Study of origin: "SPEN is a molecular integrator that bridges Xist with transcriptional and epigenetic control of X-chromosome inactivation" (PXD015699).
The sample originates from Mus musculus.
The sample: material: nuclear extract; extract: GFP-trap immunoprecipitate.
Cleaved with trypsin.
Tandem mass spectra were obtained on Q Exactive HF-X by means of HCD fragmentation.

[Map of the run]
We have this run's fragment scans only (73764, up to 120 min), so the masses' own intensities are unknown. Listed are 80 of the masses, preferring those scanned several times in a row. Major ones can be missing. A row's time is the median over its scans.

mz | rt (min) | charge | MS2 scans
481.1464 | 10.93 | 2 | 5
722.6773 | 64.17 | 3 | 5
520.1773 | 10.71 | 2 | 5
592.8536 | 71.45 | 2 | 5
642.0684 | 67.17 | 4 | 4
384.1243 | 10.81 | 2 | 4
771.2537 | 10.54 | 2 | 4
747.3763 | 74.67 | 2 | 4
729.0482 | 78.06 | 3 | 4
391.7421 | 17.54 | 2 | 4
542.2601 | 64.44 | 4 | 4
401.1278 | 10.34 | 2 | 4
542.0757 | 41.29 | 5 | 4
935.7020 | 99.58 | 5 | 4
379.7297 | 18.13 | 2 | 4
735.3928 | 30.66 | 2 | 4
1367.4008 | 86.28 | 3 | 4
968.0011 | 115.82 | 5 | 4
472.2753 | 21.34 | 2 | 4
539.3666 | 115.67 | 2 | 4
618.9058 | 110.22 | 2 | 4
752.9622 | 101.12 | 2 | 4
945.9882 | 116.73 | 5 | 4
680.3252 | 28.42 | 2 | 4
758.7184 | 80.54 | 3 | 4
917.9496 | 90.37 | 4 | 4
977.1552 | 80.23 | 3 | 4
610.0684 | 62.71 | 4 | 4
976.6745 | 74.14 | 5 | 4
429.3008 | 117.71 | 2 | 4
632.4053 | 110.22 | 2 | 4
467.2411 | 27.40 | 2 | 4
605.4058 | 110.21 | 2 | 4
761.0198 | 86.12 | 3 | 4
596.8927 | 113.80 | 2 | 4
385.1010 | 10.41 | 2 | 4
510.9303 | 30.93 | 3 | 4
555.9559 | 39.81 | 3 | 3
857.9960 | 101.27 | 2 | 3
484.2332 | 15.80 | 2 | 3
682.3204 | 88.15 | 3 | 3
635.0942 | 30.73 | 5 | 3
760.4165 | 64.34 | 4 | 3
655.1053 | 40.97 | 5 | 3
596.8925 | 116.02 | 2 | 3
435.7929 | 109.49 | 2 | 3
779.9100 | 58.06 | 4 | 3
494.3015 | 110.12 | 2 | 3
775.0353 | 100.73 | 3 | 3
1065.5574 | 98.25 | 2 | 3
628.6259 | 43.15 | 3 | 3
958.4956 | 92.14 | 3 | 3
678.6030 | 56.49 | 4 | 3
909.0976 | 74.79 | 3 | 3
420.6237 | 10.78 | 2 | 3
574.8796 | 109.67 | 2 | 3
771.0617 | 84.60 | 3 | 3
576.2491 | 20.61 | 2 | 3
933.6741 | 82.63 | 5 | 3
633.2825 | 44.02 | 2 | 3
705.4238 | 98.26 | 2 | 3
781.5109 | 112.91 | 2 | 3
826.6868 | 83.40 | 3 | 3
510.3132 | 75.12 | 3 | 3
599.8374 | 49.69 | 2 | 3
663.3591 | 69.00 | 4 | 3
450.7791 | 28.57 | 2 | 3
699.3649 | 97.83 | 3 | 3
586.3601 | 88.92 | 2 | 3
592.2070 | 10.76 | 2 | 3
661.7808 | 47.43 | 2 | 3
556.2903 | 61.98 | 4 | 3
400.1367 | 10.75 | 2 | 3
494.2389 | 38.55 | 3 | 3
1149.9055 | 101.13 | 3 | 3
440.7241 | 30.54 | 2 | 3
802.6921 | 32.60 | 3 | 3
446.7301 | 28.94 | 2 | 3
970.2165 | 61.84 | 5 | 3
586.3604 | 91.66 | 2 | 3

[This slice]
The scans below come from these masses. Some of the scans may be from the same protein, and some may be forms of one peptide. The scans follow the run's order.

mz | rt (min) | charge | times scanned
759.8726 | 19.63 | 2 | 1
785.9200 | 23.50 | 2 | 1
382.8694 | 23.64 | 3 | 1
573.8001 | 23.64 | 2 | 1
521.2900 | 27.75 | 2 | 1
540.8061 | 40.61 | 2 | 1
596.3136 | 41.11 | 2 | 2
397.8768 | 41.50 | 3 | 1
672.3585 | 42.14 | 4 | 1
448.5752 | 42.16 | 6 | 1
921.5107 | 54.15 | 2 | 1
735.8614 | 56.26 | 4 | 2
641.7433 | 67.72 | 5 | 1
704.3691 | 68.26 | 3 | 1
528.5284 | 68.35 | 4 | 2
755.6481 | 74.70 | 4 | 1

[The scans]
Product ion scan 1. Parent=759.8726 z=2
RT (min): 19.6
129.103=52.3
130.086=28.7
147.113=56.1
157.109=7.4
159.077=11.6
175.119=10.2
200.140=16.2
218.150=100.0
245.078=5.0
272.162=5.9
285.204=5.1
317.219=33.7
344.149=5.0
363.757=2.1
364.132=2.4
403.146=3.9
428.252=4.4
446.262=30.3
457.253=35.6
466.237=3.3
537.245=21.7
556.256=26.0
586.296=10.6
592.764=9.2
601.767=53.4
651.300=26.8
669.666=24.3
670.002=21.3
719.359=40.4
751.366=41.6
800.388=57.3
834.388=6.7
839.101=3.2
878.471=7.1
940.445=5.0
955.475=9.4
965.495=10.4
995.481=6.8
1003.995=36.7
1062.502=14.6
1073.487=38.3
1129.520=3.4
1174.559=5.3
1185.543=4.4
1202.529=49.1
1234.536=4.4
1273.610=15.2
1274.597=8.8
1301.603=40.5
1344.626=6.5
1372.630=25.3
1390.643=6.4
Annotated peaks:
y1 +K	147.113
y2 +A	218.150
y3 +V	317.219
y4 +E	446.262
y7 +GTD	719.359
y8 +D	834.388
y10 +EV	1062.502
y12 +GD	1234.536
b2 +RK	285.204
b4 +GD	457.253
b5 +E	586.296
b7 +VD	800.388
b10 +GTD	1073.487
b10(2+)	537.245
b11 +E	1202.529
b11(2+)	601.767
b12 +V	1301.603
b12(2+)	651.300
b13 +A	1372.630
y1-H2O	129.103
y1-NH3	130.086
y2-H2O	200.140
y4-H2O	428.252
y13-H2O	1344.626
b9-H2O	940.445
b11-H2O(2+)	592.764
a12	1273.610
prec-NH3(2+)	751.366
int. GT	159.077
int. DE	245.078
int. GTDE	403.146
Candidate: RKGDEVDGTDEVAK
Assignment confidence: secure

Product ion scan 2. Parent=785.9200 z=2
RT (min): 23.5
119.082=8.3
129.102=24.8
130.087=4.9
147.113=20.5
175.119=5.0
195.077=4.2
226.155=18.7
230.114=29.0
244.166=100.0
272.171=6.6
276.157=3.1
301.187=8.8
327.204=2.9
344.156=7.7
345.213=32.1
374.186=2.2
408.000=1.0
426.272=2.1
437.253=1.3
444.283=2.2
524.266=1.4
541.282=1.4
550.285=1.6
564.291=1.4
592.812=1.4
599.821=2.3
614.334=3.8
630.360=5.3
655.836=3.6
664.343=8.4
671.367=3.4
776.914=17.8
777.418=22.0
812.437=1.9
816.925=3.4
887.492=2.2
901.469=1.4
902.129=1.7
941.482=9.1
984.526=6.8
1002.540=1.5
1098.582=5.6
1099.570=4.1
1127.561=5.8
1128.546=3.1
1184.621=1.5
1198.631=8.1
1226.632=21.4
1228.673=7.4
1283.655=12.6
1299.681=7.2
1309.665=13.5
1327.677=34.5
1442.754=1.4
Annotated peaks:
y1 +K	147.113
y2 +P	244.166
y3 +T	345.213
y4 +V	444.283
y5 +W	630.360
y7 +KE	887.492
y11(2+)	671.367
b2 +TQ	230.114
b3 +N	344.156
b7	812.437
b8 +E	941.482
b9 +W	1127.561
b10 +V	1226.632
b11 +T	1327.677
b11(2+)	664.343
y1-H2O	129.102
y1-NH3	130.087
y2-H2O	226.155
y3-H2O	327.204
y4-H2O	426.272
b11-H2O	1309.665
a9	1099.570
a10	1198.631
a11	1299.681
prec-H2O(2+)	776.914
prec-H2O(2+) M+1	777.418
Candidate: TQNPSRKEWVTPK
Assignment confidence: secure

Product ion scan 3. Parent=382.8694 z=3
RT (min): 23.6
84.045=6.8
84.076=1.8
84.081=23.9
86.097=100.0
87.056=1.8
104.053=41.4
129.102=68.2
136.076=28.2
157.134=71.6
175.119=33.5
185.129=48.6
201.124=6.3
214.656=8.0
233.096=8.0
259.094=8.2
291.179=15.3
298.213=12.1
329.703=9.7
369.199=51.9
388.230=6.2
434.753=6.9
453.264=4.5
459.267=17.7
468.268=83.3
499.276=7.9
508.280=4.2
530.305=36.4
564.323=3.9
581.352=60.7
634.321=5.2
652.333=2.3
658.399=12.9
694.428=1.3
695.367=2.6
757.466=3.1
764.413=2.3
Annotated peaks:
y1 +R	175.119
y3 +NV	388.230
y4 +A	459.267
y5 +A	530.305
y6 +K	658.399
y6(2+)	329.703
y7 +V	757.466
y9(2+) +EE	508.280
y8-H2O(2+)	434.753
y9-H2O(2+)	499.276
a2	233.096
E-H2O immonium	84.045
K-NH3 immonium	84.081
N immonium	87.056
M immonium	104.053
Candidate: MEEVKAANVR
Assignment confidence: secure

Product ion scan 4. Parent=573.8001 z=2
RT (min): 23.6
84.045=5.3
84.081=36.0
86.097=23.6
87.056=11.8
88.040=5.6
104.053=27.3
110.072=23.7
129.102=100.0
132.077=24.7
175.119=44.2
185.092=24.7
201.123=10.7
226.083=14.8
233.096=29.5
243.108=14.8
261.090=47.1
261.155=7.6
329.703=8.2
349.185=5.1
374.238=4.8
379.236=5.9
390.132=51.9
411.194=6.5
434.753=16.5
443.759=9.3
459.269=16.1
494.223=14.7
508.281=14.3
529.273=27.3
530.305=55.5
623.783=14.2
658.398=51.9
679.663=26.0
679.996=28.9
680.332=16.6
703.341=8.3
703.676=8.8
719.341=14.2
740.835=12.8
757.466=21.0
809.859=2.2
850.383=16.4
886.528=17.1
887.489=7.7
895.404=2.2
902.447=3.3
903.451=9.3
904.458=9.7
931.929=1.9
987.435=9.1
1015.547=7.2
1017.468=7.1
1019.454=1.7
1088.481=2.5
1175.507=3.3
The same neutral mass as scan 3, at another charge and at about the same time. Recurring here: scan 3's y1, y4, y5, y6, y6(2+), y7 and y9(2+).
Annotated peaks:
y1 +R	175.119
y4 +ANV	459.269
y5 +A	530.305
y6 +K	658.398
y6(2+)	329.703
y7 +V	757.466
y7(2+)	379.236
y8(2+) +E	443.759
y9 +E	1015.547
y9(2+)	508.281
b2 +ME	261.090
b3 +E	390.132
y8-H2O(2+)	434.753
a2	233.096
E-H2O immonium	84.045
K-NH3 immonium	84.081
N immonium	87.056
M immonium	104.053
Candidate: MEEVKAANVR
Assignment confidence: secure

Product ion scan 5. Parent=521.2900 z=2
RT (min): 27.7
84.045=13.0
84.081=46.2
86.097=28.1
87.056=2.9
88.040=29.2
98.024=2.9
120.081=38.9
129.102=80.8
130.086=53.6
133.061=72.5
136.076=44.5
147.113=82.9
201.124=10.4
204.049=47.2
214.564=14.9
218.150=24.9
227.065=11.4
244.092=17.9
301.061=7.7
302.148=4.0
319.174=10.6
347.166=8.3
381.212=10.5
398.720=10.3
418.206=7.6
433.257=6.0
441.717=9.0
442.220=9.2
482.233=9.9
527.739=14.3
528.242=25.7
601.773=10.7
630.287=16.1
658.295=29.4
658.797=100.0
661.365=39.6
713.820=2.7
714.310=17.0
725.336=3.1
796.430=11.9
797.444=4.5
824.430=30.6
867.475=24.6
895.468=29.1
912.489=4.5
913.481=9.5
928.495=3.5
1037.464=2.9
Annotated peaks:
y1 +K	147.113
y2 +A	218.150
y3 +Y	381.212
y7	928.495
b3 +LYR	433.257
b5 +VE	661.365
b6 +Y	824.430
b7 +A	895.468
y1-H2O	129.102
y1-NH3	130.086
y2-NH3	201.124
a6	796.430
a7	867.475
E-H2O immonium	84.045
K-NH3 immonium	84.081
L/I immonium	86.097
Y immonium	136.076
Candidate: LYRVEYAK
Assignment confidence: secure

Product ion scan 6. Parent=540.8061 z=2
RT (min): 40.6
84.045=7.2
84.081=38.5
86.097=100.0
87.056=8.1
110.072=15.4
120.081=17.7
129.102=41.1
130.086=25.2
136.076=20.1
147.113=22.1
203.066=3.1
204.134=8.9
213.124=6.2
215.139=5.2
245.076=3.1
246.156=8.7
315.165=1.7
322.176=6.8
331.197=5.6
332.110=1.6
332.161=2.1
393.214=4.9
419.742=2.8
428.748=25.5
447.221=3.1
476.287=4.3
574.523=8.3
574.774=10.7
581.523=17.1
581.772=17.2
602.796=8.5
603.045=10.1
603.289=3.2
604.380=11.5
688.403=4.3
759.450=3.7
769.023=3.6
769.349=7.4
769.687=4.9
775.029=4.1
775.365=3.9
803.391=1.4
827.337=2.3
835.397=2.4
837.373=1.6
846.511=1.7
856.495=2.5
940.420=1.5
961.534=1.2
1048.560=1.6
Annotated peaks:
y1 +K	147.113
y2 +G	204.134
y4 +NE	447.221
y6 +IK	688.403
y8 +PA	856.495
y8(2+)	428.748
b3 +[Gln->pyro-Glu]-QLP	322.176
b4 +A	393.214
y1-H2O	129.102
y1-NH3	130.086
y3-H2O	315.165
y8-H2O(2+)	419.742
y9-H2O(2+)	476.287
a1	84.045
K-NH3 immonium	84.081
L/I immonium	86.097
N immonium	87.056
Candidate: [Gln->pyro-Glu]-QLPAIKNEGK
Assignment confidence: secure

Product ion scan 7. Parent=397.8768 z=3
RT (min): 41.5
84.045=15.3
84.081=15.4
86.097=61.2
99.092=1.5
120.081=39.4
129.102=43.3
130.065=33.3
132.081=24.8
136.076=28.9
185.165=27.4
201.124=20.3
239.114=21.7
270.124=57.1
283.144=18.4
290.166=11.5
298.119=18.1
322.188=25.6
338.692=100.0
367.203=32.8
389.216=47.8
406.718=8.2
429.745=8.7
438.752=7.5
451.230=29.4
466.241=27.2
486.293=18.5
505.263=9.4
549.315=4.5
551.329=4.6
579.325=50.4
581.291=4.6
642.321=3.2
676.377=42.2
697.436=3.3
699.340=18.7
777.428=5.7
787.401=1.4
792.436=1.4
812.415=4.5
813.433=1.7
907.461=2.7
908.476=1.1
Annotated peaks:
y2 +FR	322.188
y3 +E	451.230
y4 +K	579.325
y4(2+)	290.166
y5 +P	676.377
y5(2+)	338.692
y6 +T	777.428
y6(2+)	389.216
y7(2+) +V	438.752
y7-H2O(2+)	429.745
b2-H2O	298.119
int. VT	201.124
E-H2O immonium	84.045
K-NH3 immonium	84.081
F immonium	120.081
Candidate: EWVTPKEFR
Assignment confidence: secure

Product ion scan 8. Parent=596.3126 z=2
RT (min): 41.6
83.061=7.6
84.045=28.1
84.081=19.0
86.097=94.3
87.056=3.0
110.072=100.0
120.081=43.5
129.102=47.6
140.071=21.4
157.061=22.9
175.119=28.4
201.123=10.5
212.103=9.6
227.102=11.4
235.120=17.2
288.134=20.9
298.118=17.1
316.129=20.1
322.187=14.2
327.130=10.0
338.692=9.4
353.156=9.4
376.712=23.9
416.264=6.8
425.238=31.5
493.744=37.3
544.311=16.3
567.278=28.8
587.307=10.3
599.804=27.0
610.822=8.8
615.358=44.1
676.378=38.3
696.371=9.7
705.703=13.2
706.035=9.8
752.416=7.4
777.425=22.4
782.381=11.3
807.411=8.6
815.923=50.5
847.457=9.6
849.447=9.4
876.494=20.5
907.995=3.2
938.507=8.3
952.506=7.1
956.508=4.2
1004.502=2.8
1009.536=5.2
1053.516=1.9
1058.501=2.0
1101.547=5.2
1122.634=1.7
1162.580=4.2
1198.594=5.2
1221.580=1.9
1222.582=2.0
The same neutral mass as scan 7, at another charge and at about the same time. Recurring here: that scan's y2, y5, y5(2+) and y6.
Annotated peaks:
y1 +R	175.119
y2 +F	322.187
y5 +PKE	676.378
y5(2+)	338.692
y6 +T	777.425
y7 +V	876.494
b2 +EW	316.129
b2-H2O	298.118
a2	288.134
prec-H2O(2+)	587.307
E-H2O immonium	84.045
K-NH3 immonium	84.081
F immonium	120.081
Candidate: EWVTPKEFR
Assignment confidence: secure

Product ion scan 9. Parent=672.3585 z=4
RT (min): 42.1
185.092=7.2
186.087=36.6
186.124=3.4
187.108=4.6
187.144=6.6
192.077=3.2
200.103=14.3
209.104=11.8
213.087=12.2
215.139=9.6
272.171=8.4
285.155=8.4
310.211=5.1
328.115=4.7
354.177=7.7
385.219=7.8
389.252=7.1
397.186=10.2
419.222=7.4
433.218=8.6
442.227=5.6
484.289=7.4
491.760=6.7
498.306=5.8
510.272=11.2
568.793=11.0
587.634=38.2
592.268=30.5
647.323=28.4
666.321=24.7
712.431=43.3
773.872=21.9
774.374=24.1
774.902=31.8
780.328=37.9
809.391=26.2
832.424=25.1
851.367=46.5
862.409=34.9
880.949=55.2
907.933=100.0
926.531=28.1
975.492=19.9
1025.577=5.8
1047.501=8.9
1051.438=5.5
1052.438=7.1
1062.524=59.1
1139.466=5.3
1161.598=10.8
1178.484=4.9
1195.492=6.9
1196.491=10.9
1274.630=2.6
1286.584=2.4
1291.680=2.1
Annotated peaks:
y4	389.252
y10	1025.577
y12 +EH	1291.680
y15(2+) +SGL	774.902
y16(2+) +D	832.424
y17(2+) +P	880.949
y17(3+)	587.634
b2 +LT	215.139
b8	712.431
b10 +VD	926.531
y2-H2O	186.124
y2-NH3	187.108
y12-NH3	1274.630
b3-H2O	310.211
a2	187.144
int. GGA	186.087
int. GAA	200.103
int. DPD	328.115
Candidate: LTLKGGAAVDPDSGLEHSAHVLEKGGK
Assignment confidence: probable

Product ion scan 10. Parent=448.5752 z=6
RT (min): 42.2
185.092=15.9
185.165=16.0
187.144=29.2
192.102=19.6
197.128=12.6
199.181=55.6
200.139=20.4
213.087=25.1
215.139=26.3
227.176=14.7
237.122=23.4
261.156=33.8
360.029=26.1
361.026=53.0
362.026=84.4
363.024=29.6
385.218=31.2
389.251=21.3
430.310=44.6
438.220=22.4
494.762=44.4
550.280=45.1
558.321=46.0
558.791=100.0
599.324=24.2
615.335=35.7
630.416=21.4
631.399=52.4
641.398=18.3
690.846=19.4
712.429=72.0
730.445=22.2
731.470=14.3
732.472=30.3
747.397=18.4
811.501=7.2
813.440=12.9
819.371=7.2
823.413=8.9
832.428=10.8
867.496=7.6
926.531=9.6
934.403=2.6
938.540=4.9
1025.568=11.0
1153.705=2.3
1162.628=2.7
Same neutral mass as scan 9, in a different charge state and at about the same time. Shared peaks include that scan's b2, b8, b10, y4, y10 and y16(2+).
Annotated peaks:
y3 +GGK	261.156
y4 +K	389.251
y7 +VLE	730.445
y8 +H	867.496
y9 +A	938.540
y10 +S	1025.568
y11 +H	1162.628
y16(2+)	832.428
b2 +LT	215.139
b7	641.398
b8 +A	712.429
b9 +V	811.501
b10 +D	926.531
y16-H2O(2+)	823.413
b2-H2O	197.128
a2	187.144
Candidate: LTLKGGAAVDPDSGLEHSAHVLEKGGK
Assignment confidence: secure

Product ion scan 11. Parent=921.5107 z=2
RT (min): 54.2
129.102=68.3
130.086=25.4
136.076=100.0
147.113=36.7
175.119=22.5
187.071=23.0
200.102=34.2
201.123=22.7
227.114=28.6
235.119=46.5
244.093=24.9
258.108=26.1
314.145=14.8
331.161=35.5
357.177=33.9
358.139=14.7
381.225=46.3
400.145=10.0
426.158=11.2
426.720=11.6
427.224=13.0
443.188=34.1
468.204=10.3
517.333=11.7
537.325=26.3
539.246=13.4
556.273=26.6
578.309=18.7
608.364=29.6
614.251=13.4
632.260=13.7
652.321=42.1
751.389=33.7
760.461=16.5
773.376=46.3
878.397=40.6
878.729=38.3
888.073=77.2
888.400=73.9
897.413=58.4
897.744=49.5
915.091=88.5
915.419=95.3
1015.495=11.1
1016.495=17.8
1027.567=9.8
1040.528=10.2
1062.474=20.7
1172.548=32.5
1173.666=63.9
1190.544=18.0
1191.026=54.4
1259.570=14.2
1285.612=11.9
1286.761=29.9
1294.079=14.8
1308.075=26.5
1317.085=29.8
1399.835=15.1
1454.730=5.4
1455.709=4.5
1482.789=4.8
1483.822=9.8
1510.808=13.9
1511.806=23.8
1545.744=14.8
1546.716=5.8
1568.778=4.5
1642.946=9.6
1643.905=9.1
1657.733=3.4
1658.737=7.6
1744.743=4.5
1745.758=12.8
Annotated peaks:
y1 +K	147.113
y4 +ELK	517.333
y6 +KD	760.461
y9 +WNI	1173.666
y10 +I	1286.761
y11 +L	1399.835
y13 +NE	1642.946
b2 +AQ	200.102
b3 +N	314.145
b4 +E	443.188
b5 +L	556.273
b12	1454.730
y1-H2O	129.102
y1-NH3	130.086
b4-NH3	426.158
b5-NH3	539.246
b6-NH3	652.321
Candidate: AQNELIWNIKDELKK
Assignment confidence: secure

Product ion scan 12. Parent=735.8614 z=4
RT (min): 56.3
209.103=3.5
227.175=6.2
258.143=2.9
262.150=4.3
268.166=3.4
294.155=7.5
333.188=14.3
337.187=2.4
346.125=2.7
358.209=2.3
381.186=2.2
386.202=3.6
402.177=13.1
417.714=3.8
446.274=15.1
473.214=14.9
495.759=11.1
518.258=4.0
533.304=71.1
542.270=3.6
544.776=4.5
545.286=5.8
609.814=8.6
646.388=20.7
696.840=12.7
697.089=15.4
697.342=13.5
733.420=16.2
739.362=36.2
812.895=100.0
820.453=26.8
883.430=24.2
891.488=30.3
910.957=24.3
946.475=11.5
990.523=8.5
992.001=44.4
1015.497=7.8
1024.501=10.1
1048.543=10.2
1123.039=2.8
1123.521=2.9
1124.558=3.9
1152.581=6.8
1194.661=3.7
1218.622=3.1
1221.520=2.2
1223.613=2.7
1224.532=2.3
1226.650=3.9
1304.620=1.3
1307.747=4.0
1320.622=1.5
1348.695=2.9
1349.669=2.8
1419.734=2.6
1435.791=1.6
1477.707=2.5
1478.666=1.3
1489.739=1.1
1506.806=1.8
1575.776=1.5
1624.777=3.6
Annotated peaks:
y4	518.258
y8(2+)	544.776
y10 +SE	1304.620
y23(4+)	696.840
b3 +VGH	294.155
b4 +S	381.186
b9(2+)	495.759
b11 +VE	1218.622
b11(2+)	609.814
b14 +VDG	1489.739
y2-NH3	258.143
y3-NH3	386.202
y23(4+) M+1	697.089
y23(4+) M+2	697.342
Candidate: VGHSIRQPDVEVDGFSELRWDDQQK
Assignment confidence: probable

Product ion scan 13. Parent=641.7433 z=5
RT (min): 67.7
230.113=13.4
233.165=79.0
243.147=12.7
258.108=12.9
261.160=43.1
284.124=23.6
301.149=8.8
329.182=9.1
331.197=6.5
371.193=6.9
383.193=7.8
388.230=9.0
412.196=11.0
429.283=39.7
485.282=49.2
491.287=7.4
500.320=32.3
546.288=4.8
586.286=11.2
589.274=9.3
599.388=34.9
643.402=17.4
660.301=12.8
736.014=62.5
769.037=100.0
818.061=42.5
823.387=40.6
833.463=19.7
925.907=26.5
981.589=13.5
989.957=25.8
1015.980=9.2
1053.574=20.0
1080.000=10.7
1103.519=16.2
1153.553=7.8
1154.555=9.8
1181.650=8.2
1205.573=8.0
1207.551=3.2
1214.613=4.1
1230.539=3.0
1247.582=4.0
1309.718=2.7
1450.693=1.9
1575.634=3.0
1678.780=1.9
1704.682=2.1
Annotated peaks:
y4	429.283
y5 +A	500.320
y6 +V	599.388
y10(2+)	491.287
y12 +AE	1181.650
y17(2+)	833.463
b3 +SLQ	329.182
Candidate: SLQELLSAHSLSSWGAEVKAEPGEVVAPKGK
Assignment confidence: uncertain

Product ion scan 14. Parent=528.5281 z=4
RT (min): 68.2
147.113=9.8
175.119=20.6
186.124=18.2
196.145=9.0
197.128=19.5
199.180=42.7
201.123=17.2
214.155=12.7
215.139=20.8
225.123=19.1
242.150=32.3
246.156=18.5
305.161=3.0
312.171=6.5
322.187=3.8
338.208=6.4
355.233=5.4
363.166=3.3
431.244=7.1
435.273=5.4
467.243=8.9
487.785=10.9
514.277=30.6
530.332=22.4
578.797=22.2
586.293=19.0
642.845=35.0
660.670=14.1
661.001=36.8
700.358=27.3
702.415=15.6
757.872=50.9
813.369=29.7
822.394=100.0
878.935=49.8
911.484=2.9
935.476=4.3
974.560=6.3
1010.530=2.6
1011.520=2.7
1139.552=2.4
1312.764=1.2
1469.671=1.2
Annotated peaks:
y1 +R	175.119
y2 +F	322.187
y3 +I	435.273
y7(2+)	514.277
y8(2+) +E	578.797
y9(2+) +K	642.845
y10(2+) +D	700.358
y10(3+)	467.243
y11(2+) +D	757.872
y12(2+) +E	822.394
y13(2+) +L	878.935
y14(2+) +L	935.476
b2 +LQ	242.150
b3 +L	355.233
b10(2+)	586.293
y2-NH3	305.161
y8-NH3	1139.552
b2-NH3	225.123
b3-NH3	338.208
a2	214.155
Candidate: LQLLEDDKESRYWIFR
Assignment confidence: secure

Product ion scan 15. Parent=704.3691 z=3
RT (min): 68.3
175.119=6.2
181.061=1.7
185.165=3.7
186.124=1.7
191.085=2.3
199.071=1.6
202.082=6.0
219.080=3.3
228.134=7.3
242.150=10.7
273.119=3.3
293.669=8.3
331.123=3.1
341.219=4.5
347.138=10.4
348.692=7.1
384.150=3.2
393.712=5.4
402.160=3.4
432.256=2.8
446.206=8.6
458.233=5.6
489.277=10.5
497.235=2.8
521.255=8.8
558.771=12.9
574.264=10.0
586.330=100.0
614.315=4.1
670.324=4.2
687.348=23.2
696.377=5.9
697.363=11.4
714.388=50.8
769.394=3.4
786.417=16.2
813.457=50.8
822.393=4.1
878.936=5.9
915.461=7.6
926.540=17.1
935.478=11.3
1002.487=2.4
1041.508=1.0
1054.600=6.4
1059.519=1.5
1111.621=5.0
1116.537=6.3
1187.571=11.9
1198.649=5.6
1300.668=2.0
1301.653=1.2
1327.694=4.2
Same neutral mass as scan 14, at another charge and at about the same time. Recurring here: scan 14's b2, y1, y12(2+), y13(2+) and y14(2+).
Annotated peaks:
y1 +R	175.119
y12(2+)	822.393
y13(2+) +L	878.936
y14(2+) +L	935.478
b2 +LQ	242.150
b11	1327.694
Candidate: LQLLEDDKESRYWIFR
Assignment confidence: probable

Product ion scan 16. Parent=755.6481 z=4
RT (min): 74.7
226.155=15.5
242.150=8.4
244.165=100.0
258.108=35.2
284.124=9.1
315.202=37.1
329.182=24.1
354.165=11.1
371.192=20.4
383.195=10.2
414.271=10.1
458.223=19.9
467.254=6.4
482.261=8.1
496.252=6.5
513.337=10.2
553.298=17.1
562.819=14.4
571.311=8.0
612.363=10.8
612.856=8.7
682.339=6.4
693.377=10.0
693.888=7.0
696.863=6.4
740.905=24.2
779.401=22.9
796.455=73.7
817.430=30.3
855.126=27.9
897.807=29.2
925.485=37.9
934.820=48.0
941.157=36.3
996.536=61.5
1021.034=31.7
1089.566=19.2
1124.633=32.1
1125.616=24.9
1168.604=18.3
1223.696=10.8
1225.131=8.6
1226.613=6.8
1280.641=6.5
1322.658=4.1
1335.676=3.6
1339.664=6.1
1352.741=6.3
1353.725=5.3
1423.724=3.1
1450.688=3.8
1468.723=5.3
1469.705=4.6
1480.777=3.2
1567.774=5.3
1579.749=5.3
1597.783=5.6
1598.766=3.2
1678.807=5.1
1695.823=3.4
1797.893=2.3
Annotated peaks:
y2 +PK	244.165
y3 +A	315.202
y4 +V	414.271
y5 +V	513.337
y8 +PGE	796.455
y9 +E	925.485
y10 +A	996.536
y11 +K	1124.633
y11(2+)	562.819
y12 +V	1223.696
y12(2+)	612.363
y13 +E	1352.741
y15(2+) +GA	740.905
y20(2+)	1021.034
y21(2+) +H	1089.566
y23(2+) +SA	1168.604
y23(3+)	779.401
y24(2+) +L	1225.131
y26(3+) +EL	897.807
b3 +SLQ	329.182
b4 +E	458.223
b5 +L	571.311
y2-H2O	226.155
b5-H2O	553.298
b13-H2O	1335.676
int. LQ	242.150
int. QE	258.108
int. EPG	284.124
int. LQE	371.192
int. PGEV	383.195
int. PGEVV	482.261
Candidate: SLQELLSAHSLSSWGAEVKAEPGEVVAPK
Assignment confidence: secure

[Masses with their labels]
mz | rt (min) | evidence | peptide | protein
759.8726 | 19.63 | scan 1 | RKGDEVDGTDEVAK | Parp1
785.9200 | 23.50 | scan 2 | TQNPSRKEWVTPK | Parp1
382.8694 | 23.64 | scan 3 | MEEVKAANVR | Parp1
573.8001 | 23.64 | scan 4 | MEEVKAANVR | Parp1
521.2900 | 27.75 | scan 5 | LYRVEYAK | Parp1
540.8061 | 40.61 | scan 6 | [Gln->pyro-Glu]-QLPAIKNEGK | Parp1
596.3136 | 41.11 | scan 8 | EWVTPKEFR | Parp1
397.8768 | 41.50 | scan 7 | EWVTPKEFR | Parp1
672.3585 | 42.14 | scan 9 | LTLKGGAAVDPDSGLEHSAHVLEKGGK | Parp1
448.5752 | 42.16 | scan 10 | LTLKGGAAVDPDSGLEHSAHVLEKGGK | Parp1
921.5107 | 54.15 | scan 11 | AQNELIWNIKDELKK | Parp1
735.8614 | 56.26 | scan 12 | VGHSIRQPDVEVDGFSELRWDDQQK | Parp1
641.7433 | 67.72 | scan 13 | SLQELLSAHSLSSWGAEVKAEPGEVVAPKGK (uncertain) | Parp1, if the peptide is right
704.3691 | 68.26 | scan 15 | LQLLEDDKESRYWIFR | Parp1
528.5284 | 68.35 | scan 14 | LQLLEDDKESRYWIFR | Parp1
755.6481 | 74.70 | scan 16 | SLQELLSAHSLSSWGAEVKAEPGEVVAPK | Parp1

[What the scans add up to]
- Scans 1, 2, 3, 4, 5, 6, 7, 8, 9, 10, 11, 12, 14, 15 and 16: 11 peptides of Poly [ADP-ribose] polymerase (Parp1, Q921K2). These scans cover residues 8-15, 60-84, 198-221, 241-255, 326-341, 444-453, 469-497, 525-551 and 572-587 of its 1014 residues. Scan 13 may belong here too.